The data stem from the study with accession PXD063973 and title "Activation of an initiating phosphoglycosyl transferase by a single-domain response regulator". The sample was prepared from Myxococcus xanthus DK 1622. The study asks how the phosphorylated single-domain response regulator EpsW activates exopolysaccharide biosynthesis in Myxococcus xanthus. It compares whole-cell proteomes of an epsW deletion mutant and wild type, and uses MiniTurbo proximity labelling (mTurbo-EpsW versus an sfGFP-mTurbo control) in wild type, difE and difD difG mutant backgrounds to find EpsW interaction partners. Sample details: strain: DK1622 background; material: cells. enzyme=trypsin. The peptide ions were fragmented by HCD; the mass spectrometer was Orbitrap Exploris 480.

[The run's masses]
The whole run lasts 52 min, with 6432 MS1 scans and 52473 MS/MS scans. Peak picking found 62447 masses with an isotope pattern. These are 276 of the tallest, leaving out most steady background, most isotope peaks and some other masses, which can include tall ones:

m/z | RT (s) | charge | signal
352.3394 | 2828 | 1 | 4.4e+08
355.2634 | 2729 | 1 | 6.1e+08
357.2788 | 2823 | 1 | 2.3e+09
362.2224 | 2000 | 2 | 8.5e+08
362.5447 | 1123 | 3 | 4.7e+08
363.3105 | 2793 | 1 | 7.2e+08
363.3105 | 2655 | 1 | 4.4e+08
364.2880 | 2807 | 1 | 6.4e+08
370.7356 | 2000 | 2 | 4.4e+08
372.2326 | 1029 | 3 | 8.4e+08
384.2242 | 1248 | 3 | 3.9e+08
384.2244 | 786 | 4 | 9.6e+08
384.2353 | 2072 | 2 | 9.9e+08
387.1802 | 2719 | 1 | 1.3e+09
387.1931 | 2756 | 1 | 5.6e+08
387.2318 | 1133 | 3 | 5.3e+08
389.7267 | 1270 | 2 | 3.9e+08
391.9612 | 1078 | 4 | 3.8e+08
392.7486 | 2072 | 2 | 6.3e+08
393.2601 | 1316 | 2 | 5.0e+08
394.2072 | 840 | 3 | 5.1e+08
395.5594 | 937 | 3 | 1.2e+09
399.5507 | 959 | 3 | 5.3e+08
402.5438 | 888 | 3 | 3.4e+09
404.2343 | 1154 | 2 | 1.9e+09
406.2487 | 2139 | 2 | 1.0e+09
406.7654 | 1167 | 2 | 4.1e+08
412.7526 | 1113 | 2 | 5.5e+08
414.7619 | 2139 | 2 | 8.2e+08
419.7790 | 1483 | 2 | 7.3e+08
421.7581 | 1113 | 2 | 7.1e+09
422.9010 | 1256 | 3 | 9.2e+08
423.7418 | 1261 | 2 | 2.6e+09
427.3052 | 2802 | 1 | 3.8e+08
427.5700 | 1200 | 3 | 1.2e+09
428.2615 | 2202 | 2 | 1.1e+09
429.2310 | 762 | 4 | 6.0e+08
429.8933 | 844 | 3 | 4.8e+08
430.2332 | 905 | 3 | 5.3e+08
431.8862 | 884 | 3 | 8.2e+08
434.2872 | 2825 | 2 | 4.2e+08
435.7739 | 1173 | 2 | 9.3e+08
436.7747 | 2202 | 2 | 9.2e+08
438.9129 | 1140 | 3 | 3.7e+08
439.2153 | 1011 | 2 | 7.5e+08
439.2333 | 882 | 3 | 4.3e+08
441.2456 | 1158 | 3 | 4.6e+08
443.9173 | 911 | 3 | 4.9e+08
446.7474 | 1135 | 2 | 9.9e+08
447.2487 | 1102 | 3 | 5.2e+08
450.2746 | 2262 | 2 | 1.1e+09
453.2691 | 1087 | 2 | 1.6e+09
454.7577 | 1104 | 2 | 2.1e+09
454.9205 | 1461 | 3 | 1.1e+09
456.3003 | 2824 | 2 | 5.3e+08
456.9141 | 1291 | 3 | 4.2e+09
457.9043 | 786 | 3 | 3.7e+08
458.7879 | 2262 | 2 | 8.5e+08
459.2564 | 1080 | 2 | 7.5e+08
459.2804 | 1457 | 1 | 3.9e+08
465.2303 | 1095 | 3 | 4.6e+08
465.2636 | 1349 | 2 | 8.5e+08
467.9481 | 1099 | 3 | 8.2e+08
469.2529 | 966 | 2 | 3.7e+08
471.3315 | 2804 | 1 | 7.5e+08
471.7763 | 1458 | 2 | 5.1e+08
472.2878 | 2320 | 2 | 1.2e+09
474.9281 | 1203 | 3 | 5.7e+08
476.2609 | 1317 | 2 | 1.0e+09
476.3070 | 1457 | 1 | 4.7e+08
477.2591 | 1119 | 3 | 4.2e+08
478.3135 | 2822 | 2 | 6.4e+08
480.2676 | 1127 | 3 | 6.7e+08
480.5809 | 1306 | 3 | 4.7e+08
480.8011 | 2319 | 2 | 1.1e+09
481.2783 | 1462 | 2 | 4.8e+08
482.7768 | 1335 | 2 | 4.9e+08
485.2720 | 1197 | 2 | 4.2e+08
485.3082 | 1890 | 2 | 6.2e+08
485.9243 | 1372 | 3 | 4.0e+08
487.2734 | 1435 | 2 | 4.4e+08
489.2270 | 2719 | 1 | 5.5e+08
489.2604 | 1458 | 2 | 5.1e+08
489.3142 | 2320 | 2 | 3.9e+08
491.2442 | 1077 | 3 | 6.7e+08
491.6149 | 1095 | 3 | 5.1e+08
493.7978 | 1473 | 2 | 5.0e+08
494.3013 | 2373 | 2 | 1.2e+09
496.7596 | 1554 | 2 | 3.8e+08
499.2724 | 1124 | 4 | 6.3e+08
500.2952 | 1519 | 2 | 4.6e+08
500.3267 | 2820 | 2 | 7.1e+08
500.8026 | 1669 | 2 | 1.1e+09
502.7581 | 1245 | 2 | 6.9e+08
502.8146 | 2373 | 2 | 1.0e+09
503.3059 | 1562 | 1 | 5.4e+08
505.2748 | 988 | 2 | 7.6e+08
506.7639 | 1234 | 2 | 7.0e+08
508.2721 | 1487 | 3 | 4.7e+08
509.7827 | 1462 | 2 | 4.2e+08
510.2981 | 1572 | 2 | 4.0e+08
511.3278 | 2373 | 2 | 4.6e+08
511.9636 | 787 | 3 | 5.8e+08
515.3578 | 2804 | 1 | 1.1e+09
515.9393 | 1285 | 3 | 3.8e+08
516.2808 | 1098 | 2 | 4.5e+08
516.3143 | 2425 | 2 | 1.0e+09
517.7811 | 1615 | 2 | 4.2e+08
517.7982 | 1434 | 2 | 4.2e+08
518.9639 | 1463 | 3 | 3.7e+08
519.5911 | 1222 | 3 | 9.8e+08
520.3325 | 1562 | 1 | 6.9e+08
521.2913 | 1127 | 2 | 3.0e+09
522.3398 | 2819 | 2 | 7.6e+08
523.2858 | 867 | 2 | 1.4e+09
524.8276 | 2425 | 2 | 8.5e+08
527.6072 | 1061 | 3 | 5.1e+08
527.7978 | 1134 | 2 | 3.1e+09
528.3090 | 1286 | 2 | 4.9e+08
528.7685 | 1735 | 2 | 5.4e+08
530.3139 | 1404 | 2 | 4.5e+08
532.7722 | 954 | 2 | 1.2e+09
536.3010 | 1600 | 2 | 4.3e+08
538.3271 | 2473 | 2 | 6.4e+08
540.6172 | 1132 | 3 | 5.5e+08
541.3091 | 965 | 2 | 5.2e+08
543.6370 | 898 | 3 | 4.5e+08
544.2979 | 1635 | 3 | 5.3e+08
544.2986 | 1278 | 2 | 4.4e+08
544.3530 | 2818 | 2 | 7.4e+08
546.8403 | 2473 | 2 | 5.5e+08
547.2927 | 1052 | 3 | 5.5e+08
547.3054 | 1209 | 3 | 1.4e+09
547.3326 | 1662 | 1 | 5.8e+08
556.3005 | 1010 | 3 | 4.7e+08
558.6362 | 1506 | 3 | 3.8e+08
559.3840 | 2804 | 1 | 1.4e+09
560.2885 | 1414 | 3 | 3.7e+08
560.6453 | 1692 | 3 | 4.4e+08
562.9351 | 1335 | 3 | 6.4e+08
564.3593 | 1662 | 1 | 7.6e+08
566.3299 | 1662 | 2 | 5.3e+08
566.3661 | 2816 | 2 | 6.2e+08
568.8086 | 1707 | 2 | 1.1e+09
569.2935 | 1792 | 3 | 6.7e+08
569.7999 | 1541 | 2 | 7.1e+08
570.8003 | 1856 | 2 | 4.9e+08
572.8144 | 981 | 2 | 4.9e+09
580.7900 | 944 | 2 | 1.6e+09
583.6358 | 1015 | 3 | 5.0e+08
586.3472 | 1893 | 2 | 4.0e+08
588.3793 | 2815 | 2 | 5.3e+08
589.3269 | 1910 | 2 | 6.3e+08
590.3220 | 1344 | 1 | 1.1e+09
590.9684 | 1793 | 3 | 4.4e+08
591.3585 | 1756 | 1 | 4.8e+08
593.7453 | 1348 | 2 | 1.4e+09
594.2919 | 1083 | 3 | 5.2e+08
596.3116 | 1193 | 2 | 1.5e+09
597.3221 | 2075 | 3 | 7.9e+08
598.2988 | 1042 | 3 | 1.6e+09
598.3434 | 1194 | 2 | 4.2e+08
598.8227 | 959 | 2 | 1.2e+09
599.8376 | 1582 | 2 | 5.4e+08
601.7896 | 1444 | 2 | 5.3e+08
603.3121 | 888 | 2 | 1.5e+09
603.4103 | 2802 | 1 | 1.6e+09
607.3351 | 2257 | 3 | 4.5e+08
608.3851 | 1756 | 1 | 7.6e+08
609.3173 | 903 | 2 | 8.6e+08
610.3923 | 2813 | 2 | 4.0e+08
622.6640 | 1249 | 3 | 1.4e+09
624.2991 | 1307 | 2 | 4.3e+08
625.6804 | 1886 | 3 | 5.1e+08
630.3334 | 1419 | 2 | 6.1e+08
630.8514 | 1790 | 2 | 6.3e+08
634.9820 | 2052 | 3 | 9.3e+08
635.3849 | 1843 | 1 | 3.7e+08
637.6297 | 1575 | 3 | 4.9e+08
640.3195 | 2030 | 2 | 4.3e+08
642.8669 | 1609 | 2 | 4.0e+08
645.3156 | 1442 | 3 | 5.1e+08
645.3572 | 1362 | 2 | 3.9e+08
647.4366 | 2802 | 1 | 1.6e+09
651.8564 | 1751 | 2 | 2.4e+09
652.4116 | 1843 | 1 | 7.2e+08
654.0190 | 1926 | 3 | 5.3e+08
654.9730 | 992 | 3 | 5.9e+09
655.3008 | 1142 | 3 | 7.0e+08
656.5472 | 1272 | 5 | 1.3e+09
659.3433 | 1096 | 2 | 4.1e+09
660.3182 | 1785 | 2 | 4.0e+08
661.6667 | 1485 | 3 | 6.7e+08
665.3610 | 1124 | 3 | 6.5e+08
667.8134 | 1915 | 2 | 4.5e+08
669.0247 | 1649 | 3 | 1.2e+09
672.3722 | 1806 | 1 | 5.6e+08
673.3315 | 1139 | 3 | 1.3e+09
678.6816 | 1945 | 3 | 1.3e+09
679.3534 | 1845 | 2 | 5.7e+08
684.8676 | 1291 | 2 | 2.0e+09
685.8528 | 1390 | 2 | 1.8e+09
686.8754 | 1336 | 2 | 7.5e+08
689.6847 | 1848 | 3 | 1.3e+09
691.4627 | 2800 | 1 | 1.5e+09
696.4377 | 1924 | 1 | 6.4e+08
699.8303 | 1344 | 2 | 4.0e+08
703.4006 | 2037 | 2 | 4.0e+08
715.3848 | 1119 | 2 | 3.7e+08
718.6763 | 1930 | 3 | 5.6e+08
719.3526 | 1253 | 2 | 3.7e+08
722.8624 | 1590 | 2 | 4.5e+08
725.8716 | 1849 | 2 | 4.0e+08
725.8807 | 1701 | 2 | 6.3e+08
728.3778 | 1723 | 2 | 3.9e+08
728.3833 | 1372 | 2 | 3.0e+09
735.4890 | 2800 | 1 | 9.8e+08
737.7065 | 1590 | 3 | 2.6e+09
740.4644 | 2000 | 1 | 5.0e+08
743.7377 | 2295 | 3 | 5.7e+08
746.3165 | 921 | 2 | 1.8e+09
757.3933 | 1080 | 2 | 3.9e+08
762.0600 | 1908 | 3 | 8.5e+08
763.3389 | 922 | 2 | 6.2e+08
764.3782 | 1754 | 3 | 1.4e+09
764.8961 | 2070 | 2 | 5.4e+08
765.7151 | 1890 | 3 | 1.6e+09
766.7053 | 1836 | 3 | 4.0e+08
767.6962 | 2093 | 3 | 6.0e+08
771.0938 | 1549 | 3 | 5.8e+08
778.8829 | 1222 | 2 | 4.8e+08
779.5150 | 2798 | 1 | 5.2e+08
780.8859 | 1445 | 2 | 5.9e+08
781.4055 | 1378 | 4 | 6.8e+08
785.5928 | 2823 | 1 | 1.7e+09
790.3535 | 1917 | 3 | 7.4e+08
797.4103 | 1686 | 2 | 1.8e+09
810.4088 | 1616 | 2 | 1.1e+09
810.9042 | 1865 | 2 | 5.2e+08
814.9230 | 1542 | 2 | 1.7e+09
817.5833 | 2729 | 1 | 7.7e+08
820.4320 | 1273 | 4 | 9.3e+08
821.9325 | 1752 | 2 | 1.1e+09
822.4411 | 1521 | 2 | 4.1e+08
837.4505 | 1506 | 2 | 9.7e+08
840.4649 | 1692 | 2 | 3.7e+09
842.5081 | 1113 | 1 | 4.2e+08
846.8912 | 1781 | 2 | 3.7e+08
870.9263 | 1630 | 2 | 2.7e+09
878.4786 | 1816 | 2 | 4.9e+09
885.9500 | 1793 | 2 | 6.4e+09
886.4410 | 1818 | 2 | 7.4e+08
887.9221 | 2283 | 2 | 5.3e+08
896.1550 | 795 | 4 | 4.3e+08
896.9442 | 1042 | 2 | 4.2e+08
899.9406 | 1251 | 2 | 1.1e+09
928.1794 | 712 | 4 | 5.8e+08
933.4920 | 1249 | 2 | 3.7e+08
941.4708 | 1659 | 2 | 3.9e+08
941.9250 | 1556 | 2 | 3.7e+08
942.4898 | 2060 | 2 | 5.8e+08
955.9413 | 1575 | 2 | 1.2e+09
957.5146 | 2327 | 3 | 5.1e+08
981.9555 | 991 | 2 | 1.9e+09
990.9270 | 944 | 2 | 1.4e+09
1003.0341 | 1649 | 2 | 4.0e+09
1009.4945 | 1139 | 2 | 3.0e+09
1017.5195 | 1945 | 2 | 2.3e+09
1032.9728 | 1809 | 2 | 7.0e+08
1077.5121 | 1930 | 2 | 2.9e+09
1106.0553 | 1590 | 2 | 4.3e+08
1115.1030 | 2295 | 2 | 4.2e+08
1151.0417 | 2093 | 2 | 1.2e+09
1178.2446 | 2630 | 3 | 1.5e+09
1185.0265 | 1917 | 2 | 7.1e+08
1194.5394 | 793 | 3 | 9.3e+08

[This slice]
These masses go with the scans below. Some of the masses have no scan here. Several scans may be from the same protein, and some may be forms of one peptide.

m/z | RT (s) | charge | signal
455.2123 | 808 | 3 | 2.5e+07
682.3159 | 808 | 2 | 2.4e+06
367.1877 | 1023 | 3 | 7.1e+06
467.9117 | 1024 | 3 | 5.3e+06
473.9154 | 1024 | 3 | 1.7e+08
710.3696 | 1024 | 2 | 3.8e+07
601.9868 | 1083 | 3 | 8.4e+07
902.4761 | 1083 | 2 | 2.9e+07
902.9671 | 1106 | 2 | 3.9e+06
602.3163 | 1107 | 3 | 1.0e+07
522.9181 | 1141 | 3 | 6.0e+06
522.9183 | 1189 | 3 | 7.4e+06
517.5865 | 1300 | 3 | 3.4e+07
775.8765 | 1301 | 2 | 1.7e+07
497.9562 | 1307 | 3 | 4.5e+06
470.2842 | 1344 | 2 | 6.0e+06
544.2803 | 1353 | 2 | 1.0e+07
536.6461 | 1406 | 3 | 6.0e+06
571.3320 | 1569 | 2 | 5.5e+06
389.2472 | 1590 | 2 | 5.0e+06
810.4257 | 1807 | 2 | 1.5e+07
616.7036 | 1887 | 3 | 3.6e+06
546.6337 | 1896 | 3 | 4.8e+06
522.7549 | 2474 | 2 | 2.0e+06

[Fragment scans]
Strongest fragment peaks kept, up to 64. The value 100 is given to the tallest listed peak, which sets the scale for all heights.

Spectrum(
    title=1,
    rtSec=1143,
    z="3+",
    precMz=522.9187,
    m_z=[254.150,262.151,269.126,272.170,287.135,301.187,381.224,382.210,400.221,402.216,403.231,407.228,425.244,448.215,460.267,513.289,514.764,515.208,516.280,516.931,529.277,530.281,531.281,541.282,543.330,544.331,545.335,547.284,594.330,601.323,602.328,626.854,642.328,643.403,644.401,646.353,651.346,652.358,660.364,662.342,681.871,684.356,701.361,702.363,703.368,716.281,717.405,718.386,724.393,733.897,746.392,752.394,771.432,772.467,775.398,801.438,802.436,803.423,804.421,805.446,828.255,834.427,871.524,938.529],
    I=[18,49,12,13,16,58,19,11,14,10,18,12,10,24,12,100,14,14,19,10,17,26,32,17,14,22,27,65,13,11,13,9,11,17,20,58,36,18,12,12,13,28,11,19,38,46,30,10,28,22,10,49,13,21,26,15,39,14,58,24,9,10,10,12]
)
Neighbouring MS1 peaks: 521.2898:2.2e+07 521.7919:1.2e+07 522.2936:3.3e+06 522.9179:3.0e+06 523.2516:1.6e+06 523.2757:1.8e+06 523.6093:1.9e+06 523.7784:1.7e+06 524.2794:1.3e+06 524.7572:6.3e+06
Rank 1: HMM[Oxidation]VSNVTGSFNVK, weak; alternatively HM[Oxidation]MVSNVTGSFNVK, weak
Localization is not certain.
Protein: YceI-like family protein (MXAN_5877, Q1D009)
Peak assignments, taking the likeliest candidate: y4++ at 254.150; y5 at 594.330; y6 at 651.346; y7 at 752.394; b4 at 515.208; b6 at 716.281; y8-NH3 at 834.427
Probably co-isolated: GALSAVVADSR (2+, m/z 523.29): y2 at 262.151; b5 at 400.221; y4 at 448.215; y5 at 547.284; y6 at 646.353; y8 at 804.421

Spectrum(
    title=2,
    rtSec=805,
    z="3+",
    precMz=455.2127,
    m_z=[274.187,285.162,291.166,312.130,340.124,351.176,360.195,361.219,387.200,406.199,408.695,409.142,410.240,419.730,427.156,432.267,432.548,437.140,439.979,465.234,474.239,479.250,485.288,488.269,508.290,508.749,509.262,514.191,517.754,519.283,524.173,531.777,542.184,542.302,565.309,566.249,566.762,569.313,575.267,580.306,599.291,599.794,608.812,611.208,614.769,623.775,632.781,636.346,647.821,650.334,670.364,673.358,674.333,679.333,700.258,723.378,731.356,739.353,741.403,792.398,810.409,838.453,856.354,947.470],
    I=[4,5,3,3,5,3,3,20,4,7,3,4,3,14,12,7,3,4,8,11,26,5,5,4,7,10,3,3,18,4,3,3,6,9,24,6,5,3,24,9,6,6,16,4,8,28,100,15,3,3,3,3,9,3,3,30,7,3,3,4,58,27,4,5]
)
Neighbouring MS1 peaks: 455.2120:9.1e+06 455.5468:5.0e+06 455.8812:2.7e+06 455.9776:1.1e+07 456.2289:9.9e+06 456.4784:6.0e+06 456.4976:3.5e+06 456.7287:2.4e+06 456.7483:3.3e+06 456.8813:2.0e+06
Rank 1: VDDSHSSAGFSVR, very strong
Protein: YceI-like family protein (MXAN_5877, Q1D009)
Peak assignments: y2 at 274.187; y3 at 361.219; y4 at 508.290; y5 at 565.309; y6 at 636.346; y7 at 723.378; y8 at 810.409; y9 at 947.470; y9++ at 474.239; y10++ at 517.754; y11++ at 575.267; y12++ at 632.781; y8-H2O at 792.398; y9-H2O++ at 465.234; y10-H2O++ at 508.749; y12-H2O++ at 623.775; internal SHS at 312.130; internal DSH at 340.124; internal DSHS at 427.156
Probably co-isolated: M[Oxidation]VINMGPSHPATHGTVR (4+, m/z 455.98): b3 at 360.195; y5 at 569.313; y6 at 670.364; y7 at 741.403; y8 at 838.453

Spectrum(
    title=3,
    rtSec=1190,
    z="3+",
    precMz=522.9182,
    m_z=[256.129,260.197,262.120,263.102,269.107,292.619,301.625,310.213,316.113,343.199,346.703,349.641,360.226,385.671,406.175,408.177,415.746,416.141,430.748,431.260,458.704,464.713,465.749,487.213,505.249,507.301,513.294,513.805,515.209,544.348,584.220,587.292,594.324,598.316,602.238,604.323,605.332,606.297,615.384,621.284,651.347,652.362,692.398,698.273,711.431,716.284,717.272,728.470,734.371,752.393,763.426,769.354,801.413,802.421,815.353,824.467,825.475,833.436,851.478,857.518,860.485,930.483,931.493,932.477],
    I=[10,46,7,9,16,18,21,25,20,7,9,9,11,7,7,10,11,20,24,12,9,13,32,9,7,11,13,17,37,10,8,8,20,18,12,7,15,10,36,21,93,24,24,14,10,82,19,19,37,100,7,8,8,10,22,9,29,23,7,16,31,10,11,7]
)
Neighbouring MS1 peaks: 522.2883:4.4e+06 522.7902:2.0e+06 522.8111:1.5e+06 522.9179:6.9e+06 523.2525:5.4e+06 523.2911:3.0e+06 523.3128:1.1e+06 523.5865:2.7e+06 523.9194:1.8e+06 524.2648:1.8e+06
Rank 1: HMM[Oxidation]VSNVTGSFNVK, strong; alternatively HM[Oxidation]MVSNVTGSFNVK, very weak
Localization is not certain.
Protein: YceI-like family protein (MXAN_5877, Q1D009)
Peak assignments, taking the likeliest candidate: y3 at 360.226; y5 at 594.324; y6 at 651.347; y7 at 752.393; b2 at 269.107; b3 at 416.141; b4 at 515.209; b5 at 602.238; b5++ at 301.625; b6 at 716.284; b7 at 815.353; b7++ at 408.177; b8++ at 458.704; b9++ at 487.213; y3-NH3 at 343.199; b5-H2O++ at 292.619; b6-H2O at 698.273; b6-H2O++ at 349.641; internal FN at 262.120; internal GSFN at 406.175
Probably co-isolated: LPVLSTEER (2+, m/z 522.29): b3 at 310.213; y5 at 621.284; y6 at 734.371; y7 at 833.436; y8 at 930.483

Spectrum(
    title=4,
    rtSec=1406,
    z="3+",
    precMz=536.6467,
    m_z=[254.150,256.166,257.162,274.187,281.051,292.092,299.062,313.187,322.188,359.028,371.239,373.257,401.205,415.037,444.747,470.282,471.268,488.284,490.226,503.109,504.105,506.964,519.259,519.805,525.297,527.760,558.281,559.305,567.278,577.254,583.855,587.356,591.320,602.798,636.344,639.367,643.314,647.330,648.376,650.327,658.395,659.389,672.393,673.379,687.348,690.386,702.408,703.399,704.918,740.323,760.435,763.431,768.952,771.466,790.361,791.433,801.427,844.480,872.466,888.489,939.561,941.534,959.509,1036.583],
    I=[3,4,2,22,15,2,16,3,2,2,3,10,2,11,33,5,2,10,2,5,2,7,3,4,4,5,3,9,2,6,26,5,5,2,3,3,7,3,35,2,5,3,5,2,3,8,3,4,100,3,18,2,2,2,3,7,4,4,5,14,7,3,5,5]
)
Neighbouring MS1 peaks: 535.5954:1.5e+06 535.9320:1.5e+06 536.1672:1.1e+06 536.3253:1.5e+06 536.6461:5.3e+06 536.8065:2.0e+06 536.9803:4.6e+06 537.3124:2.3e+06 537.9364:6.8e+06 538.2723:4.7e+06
Rank 1: AQLEARPALAVDVVR, very strong
Protein: Transcriptional regulator MrpC (mrpC, Q1D244)
Peak assignments: y2 at 274.187; y3 at 373.257; y4 at 488.284; y5 at 587.356; y6 at 658.395; y7 at 771.466; y9 at 939.561; y9++ at 470.282; y11++ at 583.855; y12++ at 648.376; y13++ at 704.918; y14++ at 768.952; b3 at 313.187; y2-NH3 at 257.162; y12-H2O++ at 639.367; y14-NH3++ at 760.435; internal ALA at 256.166

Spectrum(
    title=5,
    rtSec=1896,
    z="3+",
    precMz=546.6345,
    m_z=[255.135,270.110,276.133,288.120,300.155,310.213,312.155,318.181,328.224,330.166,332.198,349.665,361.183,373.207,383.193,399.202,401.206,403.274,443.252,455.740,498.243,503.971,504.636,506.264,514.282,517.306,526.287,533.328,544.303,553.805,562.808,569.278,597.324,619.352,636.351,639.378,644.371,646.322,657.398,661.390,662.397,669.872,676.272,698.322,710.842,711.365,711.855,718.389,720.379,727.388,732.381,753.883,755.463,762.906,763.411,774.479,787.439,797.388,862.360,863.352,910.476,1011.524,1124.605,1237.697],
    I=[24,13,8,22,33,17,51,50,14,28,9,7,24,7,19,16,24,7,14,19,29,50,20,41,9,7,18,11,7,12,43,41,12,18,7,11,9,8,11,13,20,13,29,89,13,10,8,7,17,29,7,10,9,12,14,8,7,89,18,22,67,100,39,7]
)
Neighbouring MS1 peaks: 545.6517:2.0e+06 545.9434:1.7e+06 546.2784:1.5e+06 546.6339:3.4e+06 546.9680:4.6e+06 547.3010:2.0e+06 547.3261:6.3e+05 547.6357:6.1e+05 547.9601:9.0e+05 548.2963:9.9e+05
Rank 1: LADTLLTLVEAHGER, very strong
Protein: Transcriptional regulator MrpC (mrpC, Q1D244)
Peak assignments: y3 at 361.183; y4 at 498.243; y5 at 569.278; y6 at 698.322; y6++ at 349.665; y7 at 797.388; y7++ at 399.202; y8 at 910.476; y8++ at 455.740; y9 at 1011.524; y9++ at 506.264; y10 at 1124.605; y10++ at 562.808; y11 at 1237.697; y11++ at 619.352; y12++ at 669.872; y13++ at 727.388; y14++ at 762.906; b3 at 300.155; b4 at 401.206; b5 at 514.282; b14++ at 732.381; y5-H2O++ at 276.133; y10-H2O++ at 553.805; y13-H2O++ at 718.389; b4-H2O at 383.193; a4 at 373.207; internal ADT-H2O at 270.110; internal ADT at 288.120; internal TLL-H2O at 310.213; internal DTL-H2O at 312.155; internal TLL at 328.224; internal DTL at 330.166; internal DTLL at 443.252; y14++ isotope at 763.411

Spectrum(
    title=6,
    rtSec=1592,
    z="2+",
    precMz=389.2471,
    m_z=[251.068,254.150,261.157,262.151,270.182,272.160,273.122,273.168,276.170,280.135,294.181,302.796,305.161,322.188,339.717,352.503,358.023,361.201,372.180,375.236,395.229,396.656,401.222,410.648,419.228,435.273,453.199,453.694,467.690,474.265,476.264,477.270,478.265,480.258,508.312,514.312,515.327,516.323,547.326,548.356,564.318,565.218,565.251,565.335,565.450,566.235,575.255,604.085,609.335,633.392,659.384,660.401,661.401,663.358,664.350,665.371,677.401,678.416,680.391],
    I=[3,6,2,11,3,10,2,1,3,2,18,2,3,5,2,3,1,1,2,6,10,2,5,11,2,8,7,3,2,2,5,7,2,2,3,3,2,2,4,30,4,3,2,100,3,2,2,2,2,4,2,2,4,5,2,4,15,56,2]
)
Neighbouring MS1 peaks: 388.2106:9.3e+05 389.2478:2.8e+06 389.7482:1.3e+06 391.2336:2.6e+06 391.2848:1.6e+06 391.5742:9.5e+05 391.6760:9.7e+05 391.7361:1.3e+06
Rank 1: VLGLTFK, very strong
Protein: Transcriptional regulator MrpC (mrpC, Q1D244)
Peak assignments: y2 at 294.181; y3 at 395.229; y4 at 508.312; y5 at 565.335; y6 at 678.416; y6++ at 339.717; b3 at 270.182; y2-H2O at 276.170; y5-H2O at 547.326; internal GLT-H2O at 254.150; internal GLT at 272.160; internal GLTF at 419.228

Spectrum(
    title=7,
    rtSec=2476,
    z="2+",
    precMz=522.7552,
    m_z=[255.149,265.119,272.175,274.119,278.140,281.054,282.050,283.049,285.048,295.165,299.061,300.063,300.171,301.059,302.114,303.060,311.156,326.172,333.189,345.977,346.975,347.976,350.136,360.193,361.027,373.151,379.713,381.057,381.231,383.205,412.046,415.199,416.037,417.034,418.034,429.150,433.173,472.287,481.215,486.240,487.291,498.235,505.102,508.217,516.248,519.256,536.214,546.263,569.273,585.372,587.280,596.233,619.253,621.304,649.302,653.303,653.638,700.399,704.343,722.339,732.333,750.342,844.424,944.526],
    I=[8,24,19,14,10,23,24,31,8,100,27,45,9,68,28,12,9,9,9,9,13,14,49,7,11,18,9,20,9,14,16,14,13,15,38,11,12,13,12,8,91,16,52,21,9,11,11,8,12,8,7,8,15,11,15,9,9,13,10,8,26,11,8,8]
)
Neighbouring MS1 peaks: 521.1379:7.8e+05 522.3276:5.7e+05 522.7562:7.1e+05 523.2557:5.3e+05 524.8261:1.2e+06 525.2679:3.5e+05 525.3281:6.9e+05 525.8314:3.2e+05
Rank 1: YADWLTYI, strong
Protein: Branched-chain-amino-acid aminotransferase (ilvE, Q1D827)
Peak assignments: y2 at 295.165; b3 at 350.136; b4 at 536.214; b5 at 649.302; b6 at 750.342; b6-H2O at 732.333; a4 at 508.217; a5 at 621.304
Probably co-isolated: DAPDLILMDLSLPR (3+, m/z 523.62): y4 at 472.287; y5 at 585.372; y6 at 700.399; y8 at 944.526

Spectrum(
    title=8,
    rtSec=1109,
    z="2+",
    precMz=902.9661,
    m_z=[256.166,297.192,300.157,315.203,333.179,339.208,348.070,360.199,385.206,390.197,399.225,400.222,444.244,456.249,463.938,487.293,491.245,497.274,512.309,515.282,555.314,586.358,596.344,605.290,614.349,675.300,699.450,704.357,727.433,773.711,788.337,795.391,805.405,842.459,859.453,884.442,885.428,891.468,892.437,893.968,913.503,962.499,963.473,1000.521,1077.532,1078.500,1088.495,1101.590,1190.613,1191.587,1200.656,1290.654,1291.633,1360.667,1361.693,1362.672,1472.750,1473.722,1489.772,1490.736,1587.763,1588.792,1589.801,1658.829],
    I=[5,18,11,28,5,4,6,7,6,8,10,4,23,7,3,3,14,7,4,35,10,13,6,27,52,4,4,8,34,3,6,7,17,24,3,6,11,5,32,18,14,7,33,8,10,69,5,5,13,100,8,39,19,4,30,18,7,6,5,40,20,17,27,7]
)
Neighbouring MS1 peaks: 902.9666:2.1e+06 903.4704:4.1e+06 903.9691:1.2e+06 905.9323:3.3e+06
Rank 1: SKVEAVLDASTVNTGN[Deamidated]AK, very strong
Protein: YceI-like family protein (MXAN_5877, Q1D009)
Peak assignments: y3 at 333.179; y4 at 390.197; y5 at 491.245; y6 at 605.290; y7 at 704.357; y8 at 805.405; y9 at 892.437; y10 at 963.473; y11 at 1078.500; y12 at 1191.587; y13 at 1290.654; y14 at 1361.693; y15 at 1490.736; y16 at 1589.801; y17++ at 859.453; b3 at 315.203; b4 at 444.244; b5 at 515.282; b6 at 614.349; b7 at 727.433; b8 at 842.459; b9 at 913.503; b10 at 1000.521; b11 at 1101.590; b12 at 1200.656; b15 at 1472.750; b17 at 1658.829; y15-NH3 at 1473.722; b3-H2O at 297.192; b5-H2O at 497.274; b6-H2O at 596.344; a6 at 586.358; precursor-H2O++ at 893.968; internal VEA at 300.157; internal VEAV at 399.225

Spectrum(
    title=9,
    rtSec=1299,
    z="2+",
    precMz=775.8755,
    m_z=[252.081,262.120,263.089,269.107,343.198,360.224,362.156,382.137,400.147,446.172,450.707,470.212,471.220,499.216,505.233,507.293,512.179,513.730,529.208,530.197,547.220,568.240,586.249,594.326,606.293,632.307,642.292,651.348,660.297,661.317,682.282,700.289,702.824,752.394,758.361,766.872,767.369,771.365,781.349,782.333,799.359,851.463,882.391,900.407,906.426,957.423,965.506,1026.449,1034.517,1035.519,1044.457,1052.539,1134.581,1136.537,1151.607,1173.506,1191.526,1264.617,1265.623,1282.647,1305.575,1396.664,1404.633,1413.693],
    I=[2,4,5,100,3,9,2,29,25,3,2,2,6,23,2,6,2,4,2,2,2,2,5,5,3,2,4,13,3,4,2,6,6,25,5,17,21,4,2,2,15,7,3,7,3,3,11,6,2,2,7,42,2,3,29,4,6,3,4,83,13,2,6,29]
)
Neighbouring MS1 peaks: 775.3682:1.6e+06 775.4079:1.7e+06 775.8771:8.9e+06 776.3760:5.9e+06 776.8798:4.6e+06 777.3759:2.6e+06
Against scan 3, the neutral mass is about 16.00 Da lighter. The peaks in common include that scan's b2, y3, y5, y6 and y7. Shifted by that mass: that scan's b3 to 400.147, b4 to 499.216, b5 to 586.249, b6 to 700.289, b7 to 799.359.
Rank 1: HMMVSNVTGSFNVK, very strong
Protein: YceI-like family protein (MXAN_5877, Q1D009)
Peak assignments: y3 at 360.224; y4 at 507.293; y5 at 594.326; y6 at 651.348; y7 at 752.394; y8 at 851.463; y9 at 965.506; y10 at 1052.539; y11 at 1151.607; y12 at 1282.647; y13 at 1413.693; b2 at 269.107; b3 at 400.147; b4 at 499.216; b5 at 586.249; b6 at 700.289; b7 at 799.359; b8 at 900.407; b8++ at 450.707; b9 at 957.423; b10 at 1044.457; b11 at 1191.526; b12 at 1305.575; b13 at 1404.633; b13++ at 702.824; y3-NH3 at 343.198; y10-NH3 at 1035.519; y11-NH3 at 1134.581; y12-NH3 at 1265.623; y13-NH3 at 1396.664; b3-H2O at 382.137; b5-H2O at 568.240; b6-H2O at 682.282; b7-H2O at 781.349; b7-NH3 at 782.333; b8-H2O at 882.391; b9-H2O++ at 470.212; b10-H2O at 1026.449; b10-H2O++ at 513.730; a4 at 471.220; a7 at 771.365; precursor-H2O++ at 766.872; precursor-NH3++ at 767.369; internal FN at 262.120; internal MM at 263.089; internal MMV at 362.156

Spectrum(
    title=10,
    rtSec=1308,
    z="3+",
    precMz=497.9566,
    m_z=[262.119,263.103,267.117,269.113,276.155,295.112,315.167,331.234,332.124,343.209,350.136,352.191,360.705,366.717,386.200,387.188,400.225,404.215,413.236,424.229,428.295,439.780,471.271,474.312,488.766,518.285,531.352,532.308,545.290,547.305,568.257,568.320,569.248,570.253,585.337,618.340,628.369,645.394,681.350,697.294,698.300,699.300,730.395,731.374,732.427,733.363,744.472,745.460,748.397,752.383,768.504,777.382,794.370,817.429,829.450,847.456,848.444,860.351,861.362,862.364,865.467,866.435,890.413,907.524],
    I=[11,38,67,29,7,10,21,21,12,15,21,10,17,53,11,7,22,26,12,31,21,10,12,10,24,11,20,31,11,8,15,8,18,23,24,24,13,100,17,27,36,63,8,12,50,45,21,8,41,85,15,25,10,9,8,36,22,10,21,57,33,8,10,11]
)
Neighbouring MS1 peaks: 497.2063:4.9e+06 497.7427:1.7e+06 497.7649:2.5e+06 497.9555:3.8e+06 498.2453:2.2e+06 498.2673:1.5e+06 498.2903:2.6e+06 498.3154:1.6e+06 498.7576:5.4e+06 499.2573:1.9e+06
Rank 1: GKITGQYVNSILAK, strong
Protein: Branched-chain-amino-acid aminotransferase (ilvE, Q1D827)
Peak assignments: y3 at 331.234; y5 at 531.352; y6 at 645.394; y7 at 744.472; y8 at 907.524; b6 at 585.337; b7 at 748.397; b8 at 847.456; b8++ at 424.229; y6-NH3 at 628.369; b7-H2O at 730.395; b7-NH3 at 731.374; b8-H2O at 829.450; internal NSI at 315.167
Probably co-isolated: MLAYLEEK (2+, m/z 498.76): y2 at 276.155; y4 at 518.285; y5 at 681.350; y6 at 752.383; y7 at 865.467

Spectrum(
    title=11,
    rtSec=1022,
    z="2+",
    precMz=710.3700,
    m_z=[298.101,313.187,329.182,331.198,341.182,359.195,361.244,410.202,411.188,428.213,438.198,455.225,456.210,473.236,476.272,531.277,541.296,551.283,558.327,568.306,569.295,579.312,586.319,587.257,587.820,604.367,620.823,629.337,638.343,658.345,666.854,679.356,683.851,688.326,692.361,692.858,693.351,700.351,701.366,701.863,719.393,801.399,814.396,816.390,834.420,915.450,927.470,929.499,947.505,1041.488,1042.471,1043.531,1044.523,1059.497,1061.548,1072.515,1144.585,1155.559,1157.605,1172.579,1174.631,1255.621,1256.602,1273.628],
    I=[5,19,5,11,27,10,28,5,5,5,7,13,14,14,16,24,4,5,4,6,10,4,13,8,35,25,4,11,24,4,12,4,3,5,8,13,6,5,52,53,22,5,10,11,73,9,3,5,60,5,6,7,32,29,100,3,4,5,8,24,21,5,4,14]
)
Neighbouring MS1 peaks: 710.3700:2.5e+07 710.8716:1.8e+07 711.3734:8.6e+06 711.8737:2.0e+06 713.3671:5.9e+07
Rank 1: SGTLNLDDKDITK, very strong
Protein: YceI-like family protein (MXAN_5877, Q1D009)
Peak assignments: y3 at 361.244; y4 at 476.272; y5 at 604.367; y6 at 719.393; y7 at 834.420; y8 at 947.505; y9 at 1061.548; y9++ at 531.277; y10 at 1174.631; y10++ at 587.820; y11++ at 638.343; y12++ at 666.854; b4 at 359.195; b5 at 473.236; b6 at 586.319; b10 at 1059.497; b11 at 1172.579; b12 at 1273.628; y8-H2O at 929.499; y9-H2O at 1043.531; y9-NH3 at 1044.523; y10-NH3 at 1157.605; y10-NH3++ at 579.312; y11-H2O++ at 629.337; y12-NH3++ at 658.345; b4-H2O at 341.182; b5-H2O at 455.225; b5-NH3 at 456.210; b6-H2O at 568.306; b6-NH3 at 569.295; b10-H2O at 1041.488; b10-NH3 at 1042.471; b11-NH3 at 1155.559; b12-H2O at 1255.621; b12-NH3 at 1256.602; a4 at 331.198; a6 at 558.327; a11 at 1144.585; precursor-H2O++ at 701.366; precursor-NH3++ at 701.863; internal TLN at 329.182

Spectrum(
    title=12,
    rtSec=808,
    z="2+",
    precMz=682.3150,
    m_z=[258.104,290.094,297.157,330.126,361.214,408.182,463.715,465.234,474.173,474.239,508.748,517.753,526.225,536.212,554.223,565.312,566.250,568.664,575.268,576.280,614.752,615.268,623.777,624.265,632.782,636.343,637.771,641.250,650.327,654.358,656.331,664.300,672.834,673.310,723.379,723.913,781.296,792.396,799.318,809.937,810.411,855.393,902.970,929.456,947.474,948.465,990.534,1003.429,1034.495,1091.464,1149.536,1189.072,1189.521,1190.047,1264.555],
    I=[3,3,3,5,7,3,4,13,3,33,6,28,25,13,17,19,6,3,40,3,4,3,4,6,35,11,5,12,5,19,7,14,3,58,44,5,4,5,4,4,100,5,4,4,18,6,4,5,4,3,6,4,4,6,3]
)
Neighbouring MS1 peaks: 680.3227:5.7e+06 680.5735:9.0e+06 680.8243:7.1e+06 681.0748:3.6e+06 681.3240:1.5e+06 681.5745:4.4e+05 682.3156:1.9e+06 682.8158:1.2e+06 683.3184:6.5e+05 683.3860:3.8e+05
Same neutral mass as scan 2, at another charge and at about the same time. Shared peaks include scan 2's y6, y7, y8, y9, y9++, y10++, y11++ and y12++.
Rank 1: VDDSHSSAGFSVR, very strong
Protein: YceI-like family protein (MXAN_5877, Q1D009)
Peak assignments: y3 at 361.214; y5 at 565.312; y6 at 636.343; y7 at 723.379; y8 at 810.411; y9 at 947.474; y9++ at 474.239; y10 at 1034.495; y10++ at 517.753; y11 at 1149.536; y11++ at 575.268; y12 at 1264.555; y12++ at 632.782; b3 at 330.126; b5 at 554.223; b6 at 641.250; b8 at 799.318; b10 at 1003.429; b12 at 1189.521; y8-H2O at 792.396; y9-H2O at 929.456; y9-H2O++ at 465.234; y10-H2O++ at 508.748; y12-H2O++ at 623.777; y12-NH3++ at 624.265; b5-H2O at 536.212; b8-H2O at 781.296; a5 at 526.225; precursor-H2O++ at 673.310

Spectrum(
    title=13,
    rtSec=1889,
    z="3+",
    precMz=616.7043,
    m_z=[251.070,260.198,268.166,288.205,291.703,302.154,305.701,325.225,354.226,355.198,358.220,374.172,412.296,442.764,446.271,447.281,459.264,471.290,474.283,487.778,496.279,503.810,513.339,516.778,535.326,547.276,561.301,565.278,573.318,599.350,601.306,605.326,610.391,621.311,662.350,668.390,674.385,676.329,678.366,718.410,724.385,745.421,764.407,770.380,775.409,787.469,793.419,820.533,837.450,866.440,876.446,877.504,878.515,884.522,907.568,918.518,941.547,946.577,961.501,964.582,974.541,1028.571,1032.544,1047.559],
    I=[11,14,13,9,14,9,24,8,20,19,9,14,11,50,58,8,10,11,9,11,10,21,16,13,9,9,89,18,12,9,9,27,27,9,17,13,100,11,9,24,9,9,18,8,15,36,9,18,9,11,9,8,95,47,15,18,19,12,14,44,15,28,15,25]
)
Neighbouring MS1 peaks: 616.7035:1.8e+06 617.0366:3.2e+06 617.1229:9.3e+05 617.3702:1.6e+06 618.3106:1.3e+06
Rank 1: GIIKTPPLSGPILDGITR, very strong
Protein: Branched-chain-amino-acid aminotransferase (ilvE, Q1D827)
Peak assignments: y4 at 446.271; y5 at 561.301; y6 at 674.385; y7 at 787.469; y8 at 884.522; y8++ at 442.764; y9 at 941.547; y10 at 1028.571; y13++ at 668.390; b4 at 412.296; b5 at 513.339; b6 at 610.391; b6++ at 305.701; b7++ at 354.226; b8 at 820.533; b9 at 907.568; b10 at 964.582; b10-H2O at 946.577; b10-NH3++ at 474.283; internal GPI at 268.166; internal PLSG at 355.198; internal PILDG at 496.279

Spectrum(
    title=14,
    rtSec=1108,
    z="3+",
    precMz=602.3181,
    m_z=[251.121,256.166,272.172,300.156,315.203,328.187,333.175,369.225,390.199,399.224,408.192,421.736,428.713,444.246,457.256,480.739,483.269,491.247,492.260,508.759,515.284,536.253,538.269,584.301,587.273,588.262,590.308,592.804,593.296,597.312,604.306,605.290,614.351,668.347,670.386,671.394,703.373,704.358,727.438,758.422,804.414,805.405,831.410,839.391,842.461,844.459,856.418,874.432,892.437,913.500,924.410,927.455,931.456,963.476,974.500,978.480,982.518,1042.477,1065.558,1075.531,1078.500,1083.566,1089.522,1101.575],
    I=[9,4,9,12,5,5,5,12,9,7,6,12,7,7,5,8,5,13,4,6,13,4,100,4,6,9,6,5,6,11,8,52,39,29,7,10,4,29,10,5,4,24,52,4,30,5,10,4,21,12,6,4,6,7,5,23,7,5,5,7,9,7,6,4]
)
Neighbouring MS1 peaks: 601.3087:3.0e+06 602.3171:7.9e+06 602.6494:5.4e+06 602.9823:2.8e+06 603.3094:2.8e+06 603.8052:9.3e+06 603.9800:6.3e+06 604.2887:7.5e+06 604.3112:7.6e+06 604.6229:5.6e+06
The same neutral mass as scan 8, in a different charge state and at about the same time. The peaks in common include that scan's y4, y5, y6, y7, y8, y9, y10 and y11.
Rank 1: SKVEAVLDASTVNTGN[Deamidated]AK, strong
Protein: YceI-like family protein (MXAN_5877, Q1D009)
Peak assignments: y3 at 333.175; y4 at 390.199; y5 at 491.247; y6 at 605.290; y7 at 704.358; y8 at 805.405; y9 at 892.437; y10 at 963.476; y11 at 1078.500; b3 at 315.203; b4 at 444.246; b5 at 515.284; b6 at 614.351; b7 at 727.438; b8 at 842.461; b8++ at 421.736; b9 at 913.500; b9++ at 457.256; b11 at 1101.575; y6-H2O at 587.273; y6-NH3 at 588.262; y9-H2O at 874.432; b10-H2O at 982.518; b10-NH3++ at 492.260; b11-H2O at 1083.566; internal VEA at 300.156; internal VLD at 328.187; internal VEAV at 399.224

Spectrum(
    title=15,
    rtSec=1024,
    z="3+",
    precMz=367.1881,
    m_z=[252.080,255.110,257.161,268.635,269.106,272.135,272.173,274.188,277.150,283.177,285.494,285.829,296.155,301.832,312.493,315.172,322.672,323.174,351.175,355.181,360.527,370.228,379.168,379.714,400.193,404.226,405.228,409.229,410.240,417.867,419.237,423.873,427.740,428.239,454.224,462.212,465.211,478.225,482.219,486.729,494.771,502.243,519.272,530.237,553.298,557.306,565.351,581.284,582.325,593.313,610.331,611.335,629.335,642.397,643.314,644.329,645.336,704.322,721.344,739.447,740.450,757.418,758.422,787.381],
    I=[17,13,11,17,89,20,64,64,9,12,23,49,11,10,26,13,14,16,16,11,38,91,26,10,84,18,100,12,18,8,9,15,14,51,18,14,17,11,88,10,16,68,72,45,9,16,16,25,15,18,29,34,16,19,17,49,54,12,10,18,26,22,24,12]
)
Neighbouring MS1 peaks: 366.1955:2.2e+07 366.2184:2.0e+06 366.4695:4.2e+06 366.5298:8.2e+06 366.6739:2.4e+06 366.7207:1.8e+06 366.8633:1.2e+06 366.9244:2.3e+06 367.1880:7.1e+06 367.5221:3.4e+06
Rank 1: MHVNVNMVR, very strong
Protein: Branched-chain-amino-acid aminotransferase (ilvE, Q1D827)
Peak assignments: y2 at 274.188; y3 at 405.228; y4 at 519.272; b2 at 269.106; b4 at 482.219; b5 at 581.284; y2-NH3 at 257.161; y4-NH3 at 502.243; a4 at 454.224; internal HVN at 351.175
Probably co-isolated: DRQPLIPERPIK (4+, m/z 366.22): b2 at 272.135; b3 at 400.193; b5 at 610.331; y5 at 642.397; y6 at 739.447

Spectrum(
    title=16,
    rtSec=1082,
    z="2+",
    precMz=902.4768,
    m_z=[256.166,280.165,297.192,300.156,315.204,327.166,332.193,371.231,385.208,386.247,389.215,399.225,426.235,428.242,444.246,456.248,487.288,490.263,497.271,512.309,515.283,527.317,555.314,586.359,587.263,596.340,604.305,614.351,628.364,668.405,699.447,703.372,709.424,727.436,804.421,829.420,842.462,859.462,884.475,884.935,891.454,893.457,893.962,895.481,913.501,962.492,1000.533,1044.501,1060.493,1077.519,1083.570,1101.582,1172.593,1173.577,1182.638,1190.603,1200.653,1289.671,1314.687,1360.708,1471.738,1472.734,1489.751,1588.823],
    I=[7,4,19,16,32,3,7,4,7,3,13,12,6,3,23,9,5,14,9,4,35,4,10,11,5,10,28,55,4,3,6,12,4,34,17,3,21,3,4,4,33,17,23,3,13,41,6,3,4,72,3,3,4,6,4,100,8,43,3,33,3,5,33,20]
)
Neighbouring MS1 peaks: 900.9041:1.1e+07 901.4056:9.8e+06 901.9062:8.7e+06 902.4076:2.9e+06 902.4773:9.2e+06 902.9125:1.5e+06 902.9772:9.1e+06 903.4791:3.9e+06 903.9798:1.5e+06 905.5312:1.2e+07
Relative to scan 8, this peptide measures about 0.98 Da lighter. The peaks in common include that scan's b5, b6, b7, b8, b9, b10, b11 and b12. Shifted by that mass: scan 8's y3 to 332.193, y4 to 389.215, y5 to 490.263, y6 to 604.305, y7 to 703.372.
Rank 1: SKVEAVLDASTVNTGNAK, very strong
Protein: YceI-like family protein (MXAN_5877, Q1D009)
Peak assignments: y3 at 332.193; y4 at 389.215; y5 at 490.263; y6 at 604.305; y7 at 703.372; y8 at 804.421; y9 at 891.454; y10 at 962.492; y11 at 1077.519; y12 at 1190.603; y13 at 1289.671; y14 at 1360.708; y15 at 1489.751; y16 at 1588.823; b3 at 315.204; b4 at 444.246; b5 at 515.283; b6 at 614.351; b7 at 727.436; b8 at 842.462; b9 at 913.501; b10 at 1000.533; b11 at 1101.582; b12 at 1200.653; b13 at 1314.687; b17++ at 829.420; y11-NH3 at 1060.493; y12-H2O at 1172.593; y12-NH3 at 1173.577; y15-H2O at 1471.738; b3-H2O at 297.192; b4-H2O at 426.235; b5-H2O at 497.271; b6-H2O at 596.340; b7-H2O at 709.424; b9-H2O at 895.481; b11-H2O at 1083.570; b12-H2O at 1182.638; a5 at 487.288; a6 at 586.359; precursor-NH3++ at 893.962; internal VEA at 300.156; internal VEAV at 399.225; y15-H2O isotope at 1472.734

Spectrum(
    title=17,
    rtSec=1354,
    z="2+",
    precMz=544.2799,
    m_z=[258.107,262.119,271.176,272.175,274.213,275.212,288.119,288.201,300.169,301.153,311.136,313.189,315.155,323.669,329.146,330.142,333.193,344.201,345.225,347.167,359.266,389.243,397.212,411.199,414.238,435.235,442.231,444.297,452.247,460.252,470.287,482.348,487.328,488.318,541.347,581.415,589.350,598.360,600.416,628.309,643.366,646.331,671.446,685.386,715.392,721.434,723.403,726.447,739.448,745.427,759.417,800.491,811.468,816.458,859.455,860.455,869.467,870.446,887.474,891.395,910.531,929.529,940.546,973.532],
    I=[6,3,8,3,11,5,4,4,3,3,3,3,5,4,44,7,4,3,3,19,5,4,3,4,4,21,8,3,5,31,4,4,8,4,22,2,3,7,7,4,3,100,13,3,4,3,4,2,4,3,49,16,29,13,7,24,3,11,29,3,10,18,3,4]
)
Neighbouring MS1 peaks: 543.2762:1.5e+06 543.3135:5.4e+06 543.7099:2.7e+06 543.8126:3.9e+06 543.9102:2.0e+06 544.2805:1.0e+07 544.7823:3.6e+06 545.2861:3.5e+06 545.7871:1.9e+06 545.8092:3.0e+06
Rank 1: AEQIWLDGR, very strong
Protein: Branched-chain-amino-acid aminotransferase (ilvE, Q1D827)
Peak assignments: y3 at 347.167; y4 at 460.252; y5 at 646.331; y5++ at 323.669; y6 at 759.417; y7 at 887.474; b3 at 329.146; b4 at 442.231; b5 at 628.309; y3-NH3 at 330.142; y5-NH3++ at 315.155; y7-H2O at 869.467; y7-NH3 at 870.446; y7-H2O++ at 435.235; b3-H2O at 311.136; a3 at 301.153; a4 at 414.238; internal EQ at 258.107; internal IW-CO at 272.175; internal IW at 300.169

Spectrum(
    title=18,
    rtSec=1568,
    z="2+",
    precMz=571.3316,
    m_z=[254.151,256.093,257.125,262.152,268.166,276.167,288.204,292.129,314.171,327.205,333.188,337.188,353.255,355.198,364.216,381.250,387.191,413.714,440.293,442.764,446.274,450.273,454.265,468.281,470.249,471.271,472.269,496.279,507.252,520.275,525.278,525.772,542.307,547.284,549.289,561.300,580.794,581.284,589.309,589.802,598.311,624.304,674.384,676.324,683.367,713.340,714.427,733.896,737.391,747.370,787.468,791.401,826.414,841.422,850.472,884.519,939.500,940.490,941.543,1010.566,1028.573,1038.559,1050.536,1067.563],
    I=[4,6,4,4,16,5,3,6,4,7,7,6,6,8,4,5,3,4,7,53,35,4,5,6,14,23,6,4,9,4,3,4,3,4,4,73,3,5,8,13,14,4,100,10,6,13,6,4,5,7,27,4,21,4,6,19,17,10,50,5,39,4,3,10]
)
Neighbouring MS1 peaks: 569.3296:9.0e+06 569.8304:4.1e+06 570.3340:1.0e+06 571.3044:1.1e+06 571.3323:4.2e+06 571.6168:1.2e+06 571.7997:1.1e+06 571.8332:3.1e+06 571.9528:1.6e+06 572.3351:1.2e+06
Relative to scan 13, this peptide measures about 706.44 Da lighter. Recurring here: scan 13's y4, y5, y6, y7, y8, y8++, y9 and y10.
Rank 1: LSGPILDGITR, very strong
Protein: Branched-chain-amino-acid aminotransferase (ilvE, Q1D827)
Peak assignments: y2 at 276.167; y4 at 446.274; y5 at 561.300; y6 at 674.384; y7 at 787.468; y8 at 884.519; y8++ at 442.764; y9 at 941.543; y9++ at 471.271; y10 at 1028.573; b4 at 355.198; b5 at 468.281; y10-H2O at 1010.566; b4-H2O at 337.188; b5-H2O at 450.273; a4 at 327.205; internal GPI at 268.166; internal GPIL at 381.250; internal PILDG at 496.279

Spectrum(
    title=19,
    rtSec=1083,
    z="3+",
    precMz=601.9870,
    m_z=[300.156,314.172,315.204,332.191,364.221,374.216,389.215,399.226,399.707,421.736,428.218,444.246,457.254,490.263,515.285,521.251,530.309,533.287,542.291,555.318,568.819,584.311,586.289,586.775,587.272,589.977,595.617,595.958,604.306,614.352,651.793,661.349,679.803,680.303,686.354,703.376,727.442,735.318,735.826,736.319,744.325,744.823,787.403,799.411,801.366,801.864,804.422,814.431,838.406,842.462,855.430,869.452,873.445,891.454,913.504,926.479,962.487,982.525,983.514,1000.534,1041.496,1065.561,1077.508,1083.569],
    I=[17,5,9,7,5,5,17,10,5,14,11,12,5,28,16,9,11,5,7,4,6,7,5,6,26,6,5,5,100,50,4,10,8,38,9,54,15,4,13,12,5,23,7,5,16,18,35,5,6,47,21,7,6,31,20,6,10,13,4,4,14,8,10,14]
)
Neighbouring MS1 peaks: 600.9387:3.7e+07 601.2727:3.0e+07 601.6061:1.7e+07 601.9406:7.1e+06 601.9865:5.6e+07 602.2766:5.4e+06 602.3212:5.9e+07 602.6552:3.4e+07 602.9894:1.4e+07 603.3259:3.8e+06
The same neutral mass as scan 16, at another charge and at about the same time. Shared peaks include that scan's y4, y5, y6, y7, y8, y9, y10 and y11.
Rank 1: SKVEAVLDASTVNTGNAK, very strong
Protein: YceI-like family protein (MXAN_5877, Q1D009)
Peak assignments: y3 at 332.191; y4 at 389.215; y5 at 490.263; y6 at 604.306; y7 at 703.376; y8 at 804.422; y9 at 891.454; y10 at 962.487; y11 at 1077.508; b3 at 315.204; b4 at 444.246; b5 at 515.285; b6 at 614.352; b7 at 727.442; b7++ at 364.221; b8 at 842.462; b8++ at 421.736; b9 at 913.504; b9++ at 457.254; b10 at 1000.534; y6-H2O at 586.289; y6-NH3 at 587.272; y7-NH3 at 686.354; y8-NH3 at 787.403; y9-H2O at 873.445; b10-H2O at 982.525; b10-NH3 at 983.514; b11-H2O at 1083.569; b11-H2O++ at 542.291; internal VEA at 300.156; internal VEAV at 399.226
Probably co-isolated: AEIEGEMGDAHMGVQAR (3+, m/z 600.94): b3 at 314.172; y3 at 374.216; y6 at 661.349; y10 at 1041.496

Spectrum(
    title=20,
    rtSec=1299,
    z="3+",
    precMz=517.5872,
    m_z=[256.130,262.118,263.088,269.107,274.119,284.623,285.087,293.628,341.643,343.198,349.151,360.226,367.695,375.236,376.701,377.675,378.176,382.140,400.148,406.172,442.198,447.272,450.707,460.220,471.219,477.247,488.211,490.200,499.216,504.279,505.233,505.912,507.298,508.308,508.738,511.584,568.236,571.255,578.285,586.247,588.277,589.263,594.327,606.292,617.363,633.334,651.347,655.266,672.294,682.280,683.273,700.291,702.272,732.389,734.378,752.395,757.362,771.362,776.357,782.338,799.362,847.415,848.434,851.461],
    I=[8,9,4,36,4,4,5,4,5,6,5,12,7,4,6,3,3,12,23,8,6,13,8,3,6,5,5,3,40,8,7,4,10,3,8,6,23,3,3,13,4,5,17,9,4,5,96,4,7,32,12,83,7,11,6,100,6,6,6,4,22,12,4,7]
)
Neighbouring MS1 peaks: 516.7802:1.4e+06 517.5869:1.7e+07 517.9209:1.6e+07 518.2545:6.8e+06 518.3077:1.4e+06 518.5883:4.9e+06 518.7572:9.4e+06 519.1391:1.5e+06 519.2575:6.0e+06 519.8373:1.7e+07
Same neutral mass as scan 9, in a different charge state and at about the same time. Shared peaks include that scan's b7, b8++, y3, y4, y5, y6, y7 and y8.
Rank 1: HMMVSNVTGSFNVK, very strong
Protein: YceI-like family protein (MXAN_5877, Q1D009)
Peak assignments: y3 at 360.226; y4 at 507.298; y5 at 594.327; y6 at 651.347; y7 at 752.395; y7++ at 376.701; y8 at 851.461; b2 at 269.107; b3 at 400.148; b4 at 499.216; b5 at 586.247; b5++ at 293.628; b6 at 700.291; b7 at 799.362; b8++ at 450.707; y3-NH3 at 343.198; y6-H2O at 633.334; y7-H2O at 734.378; y7-H2O++ at 367.695; b3-H2O at 382.140; b5-H2O at 568.236; b5-H2O++ at 284.623; b6-H2O at 682.280; b6-H2O++ at 341.643; b7-NH3 at 782.338; b8-NH3++ at 442.198; a4 at 471.219; a6 at 672.294; a7 at 771.362; precursor-H2O+++ at 511.584; internal FN at 262.118; internal MM at 263.088; internal SFN at 349.151; internal GSFN at 406.172

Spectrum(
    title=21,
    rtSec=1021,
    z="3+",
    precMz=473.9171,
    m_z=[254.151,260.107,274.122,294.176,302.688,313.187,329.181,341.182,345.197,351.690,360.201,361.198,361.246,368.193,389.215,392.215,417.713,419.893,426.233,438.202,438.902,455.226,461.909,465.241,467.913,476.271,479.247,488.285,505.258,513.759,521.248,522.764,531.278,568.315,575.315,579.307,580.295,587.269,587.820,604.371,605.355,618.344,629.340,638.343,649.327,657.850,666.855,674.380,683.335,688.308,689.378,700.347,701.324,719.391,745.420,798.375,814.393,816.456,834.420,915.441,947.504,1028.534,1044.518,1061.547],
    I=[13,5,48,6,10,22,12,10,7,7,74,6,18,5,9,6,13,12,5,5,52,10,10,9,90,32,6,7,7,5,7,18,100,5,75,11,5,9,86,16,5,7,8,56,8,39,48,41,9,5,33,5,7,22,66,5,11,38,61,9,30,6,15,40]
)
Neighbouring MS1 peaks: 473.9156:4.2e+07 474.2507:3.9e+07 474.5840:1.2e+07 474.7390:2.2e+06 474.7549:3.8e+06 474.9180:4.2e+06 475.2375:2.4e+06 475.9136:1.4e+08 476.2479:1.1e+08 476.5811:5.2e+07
The same neutral mass as scan 11, at another charge and at about the same time. Recurring here: that scan's y6, y7, y8, y9, y9++, y10++, y11++ and y12++.
Rank 1: SGTLNLDDKDITK, very strong
Protein: YceI-like family protein (MXAN_5877, Q1D009)
Peak assignments: y3 at 361.246; y4 at 476.271; y5 at 604.371; y5++ at 302.688; y6 at 719.391; y6++ at 360.201; y7 at 834.420; y7++ at 417.713; y8 at 947.504; y9 at 1061.547; y9++ at 531.278; y10++ at 587.820; y10+++ at 392.215; y11++ at 638.343; y12++ at 666.855; y5-NH3++ at 294.176; y6-NH3++ at 351.690; y9-NH3 at 1044.518; y9-NH3++ at 522.764; y10-NH3++ at 579.307; y11-H2O++ at 629.340; y12-H2O++ at 657.850; b4-H2O at 341.182; b5-H2O at 455.226; b7-H2O at 683.335; b10-H2O++ at 521.248; precursor-H2O+++ at 467.913; internal TLN at 329.181

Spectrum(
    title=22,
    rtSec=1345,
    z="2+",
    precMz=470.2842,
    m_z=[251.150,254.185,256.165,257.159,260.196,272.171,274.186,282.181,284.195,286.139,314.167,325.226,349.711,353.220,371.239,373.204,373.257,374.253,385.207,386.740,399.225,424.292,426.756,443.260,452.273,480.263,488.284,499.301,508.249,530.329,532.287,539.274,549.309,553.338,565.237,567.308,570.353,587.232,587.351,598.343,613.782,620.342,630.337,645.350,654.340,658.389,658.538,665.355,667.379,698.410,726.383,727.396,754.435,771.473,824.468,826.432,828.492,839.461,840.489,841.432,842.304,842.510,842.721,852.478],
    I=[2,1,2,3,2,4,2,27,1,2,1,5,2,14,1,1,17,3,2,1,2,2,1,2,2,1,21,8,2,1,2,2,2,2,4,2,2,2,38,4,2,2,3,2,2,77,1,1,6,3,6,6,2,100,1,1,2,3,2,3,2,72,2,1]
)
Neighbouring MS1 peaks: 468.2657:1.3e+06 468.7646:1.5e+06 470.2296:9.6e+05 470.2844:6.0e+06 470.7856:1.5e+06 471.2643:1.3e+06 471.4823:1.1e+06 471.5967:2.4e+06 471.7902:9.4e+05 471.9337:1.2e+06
Relative to scan 4, the neutral mass is about 668.36 Da lighter. The peaks in common include that scan's y2, y3, y4, y5, y6 and y7.
Rank 1: PALAVDVVR, very strong
Protein: Transcriptional regulator MrpC (mrpC, Q1D244)
Peak assignments: y2 at 274.186; y3 at 373.257; y4 at 488.284; y5 at 587.351; y6 at 658.389; y7 at 771.473; y8 at 842.510; b3 at 282.181; b4 at 353.220; y2-NH3 at 257.159; b6-H2O at 549.309; a3 at 254.185; a4 at 325.226; internal ALA at 256.165; internal LAV at 284.195; internal AVD at 286.139; internal AVDV at 385.207; internal LAVD at 399.225

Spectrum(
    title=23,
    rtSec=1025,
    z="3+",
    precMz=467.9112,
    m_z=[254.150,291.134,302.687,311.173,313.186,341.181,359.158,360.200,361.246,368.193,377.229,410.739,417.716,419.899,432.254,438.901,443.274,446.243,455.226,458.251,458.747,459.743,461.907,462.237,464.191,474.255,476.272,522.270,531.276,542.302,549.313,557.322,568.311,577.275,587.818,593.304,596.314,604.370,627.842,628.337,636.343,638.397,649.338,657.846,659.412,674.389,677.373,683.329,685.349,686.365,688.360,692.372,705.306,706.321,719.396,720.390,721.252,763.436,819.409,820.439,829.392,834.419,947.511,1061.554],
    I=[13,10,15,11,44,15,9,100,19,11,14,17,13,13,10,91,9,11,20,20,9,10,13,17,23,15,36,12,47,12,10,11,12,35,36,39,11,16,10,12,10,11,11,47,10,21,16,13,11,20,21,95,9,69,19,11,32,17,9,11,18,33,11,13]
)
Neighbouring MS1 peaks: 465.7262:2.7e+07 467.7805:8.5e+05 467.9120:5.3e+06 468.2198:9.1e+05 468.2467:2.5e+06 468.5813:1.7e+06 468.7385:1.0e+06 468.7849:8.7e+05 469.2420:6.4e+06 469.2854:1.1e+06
Relative to scan 11, the neutral mass is about 18.01 Da lighter. Recurring here: that scan's y4, y5, y6, y7, y8, y9, y9++ and y10++. Moved by the same mass, divided by the ion's charge: that scan's b4 to 341.181, b5 to 455.226, b6 to 568.311, y12++ to 657.846.
Rank 1: SGT[Dehydrated]LNLDDKDITK, moderate; alternatively S[Dehydrated]GTLNLDDKDITK, very weak
Localization is not certain.
Protein: YceI-like family protein (MXAN_5877, Q1D009)
Peak assignments, taking the likeliest candidate: y3 at 361.246; y4 at 476.272; y5 at 604.370; y5++ at 302.687; y6 at 719.396; y6++ at 360.200; y7 at 834.419; y7++ at 417.716; y8 at 947.511; y8++ at 474.255; y9 at 1061.554; y9++ at 531.276; y10++ at 587.818; y12++ at 657.846; y12+++ at 438.901; b4 at 341.181; b5 at 455.226; b6 at 568.311; b7 at 683.329; y9-H2O++ at 522.270; y12-NH3++ at 649.338; a4 at 313.186; precursor-H2O+++ at 461.907; precursor-NH3+++ at 462.237; internal GT[Dehydrated]L at 254.150; internal T[Dehydrated]LN at 311.173; internal DDK at 359.158; internal GT[Dehydrated]LN at 368.193

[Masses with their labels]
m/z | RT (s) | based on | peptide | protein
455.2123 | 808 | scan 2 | VDDSHSSAGFSVR | YceI-like family protein (Q1D009)
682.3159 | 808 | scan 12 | VDDSHSSAGFSVR | YceI-like family protein (Q1D009)
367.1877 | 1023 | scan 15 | MHVNVNMVR | ilvE
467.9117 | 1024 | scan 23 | SGT[Dehydrated]LNLDDKDITK (site uncertain) | YceI-like family protein (Q1D009)
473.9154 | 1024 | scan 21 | SGTLNLDDKDITK | YceI-like family protein (Q1D009)
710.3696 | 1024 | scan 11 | SGTLNLDDKDITK | YceI-like family protein (Q1D009)
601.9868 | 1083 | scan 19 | SKVEAVLDASTVNTGNAK | YceI-like family protein (Q1D009)
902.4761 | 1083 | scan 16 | SKVEAVLDASTVNTGNAK | YceI-like family protein (Q1D009)
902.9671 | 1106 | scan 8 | SKVEAVLDASTVNTGN[Deamidated]AK | YceI-like family protein (Q1D009)
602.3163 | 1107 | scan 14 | SKVEAVLDASTVNTGN[Deamidated]AK | YceI-like family protein (Q1D009)
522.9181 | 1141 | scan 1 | HMM[Oxidation]VSNVTGSFNVK (site uncertain) | YceI-like family protein (Q1D009)
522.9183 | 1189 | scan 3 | HMM[Oxidation]VSNVTGSFNVK (site uncertain) | YceI-like family protein (Q1D009)
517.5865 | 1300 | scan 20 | HMMVSNVTGSFNVK | YceI-like family protein (Q1D009)
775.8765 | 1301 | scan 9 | HMMVSNVTGSFNVK | YceI-like family protein (Q1D009)
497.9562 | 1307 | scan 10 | GKITGQYVNSILAK | ilvE
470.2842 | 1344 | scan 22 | PALAVDVVR | mrpC
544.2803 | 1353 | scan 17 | AEQIWLDGR | ilvE
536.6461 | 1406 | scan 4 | AQLEARPALAVDVVR | mrpC
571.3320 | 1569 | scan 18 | LSGPILDGITR | ilvE
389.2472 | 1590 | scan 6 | VLGLTFK | mrpC
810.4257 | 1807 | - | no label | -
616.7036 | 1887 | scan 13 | GIIKTPPLSGPILDGITR | ilvE
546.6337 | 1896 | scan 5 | LADTLLTLVEAHGER | mrpC
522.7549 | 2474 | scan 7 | YADWLTYI | ilvE

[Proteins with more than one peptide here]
- Scans 1, 2, 3, 8, 9, 11, 12, 14, 16, 19, 20, 21 and 23: 4 peptides of YceI-like family protein (MXAN_5877, Q1D009). These scans cover residues 26-83 of its 204 residues.
- Scans 4, 5, 6 and 22: 4 peptides of Transcriptional regulator MrpC (mrpC, Q1D244). These scans cover residues 131-145, 158-164 and 170-184 of its 248 residues.
- Scans 7, 10, 13, 15, 17 and 18: 6 peptides of Branched-chain-amino-acid aminotransferase (ilvE, Q1D827). These scans cover residues 11-19, 157-179, 214-231 and 308-315 of its 315 residues.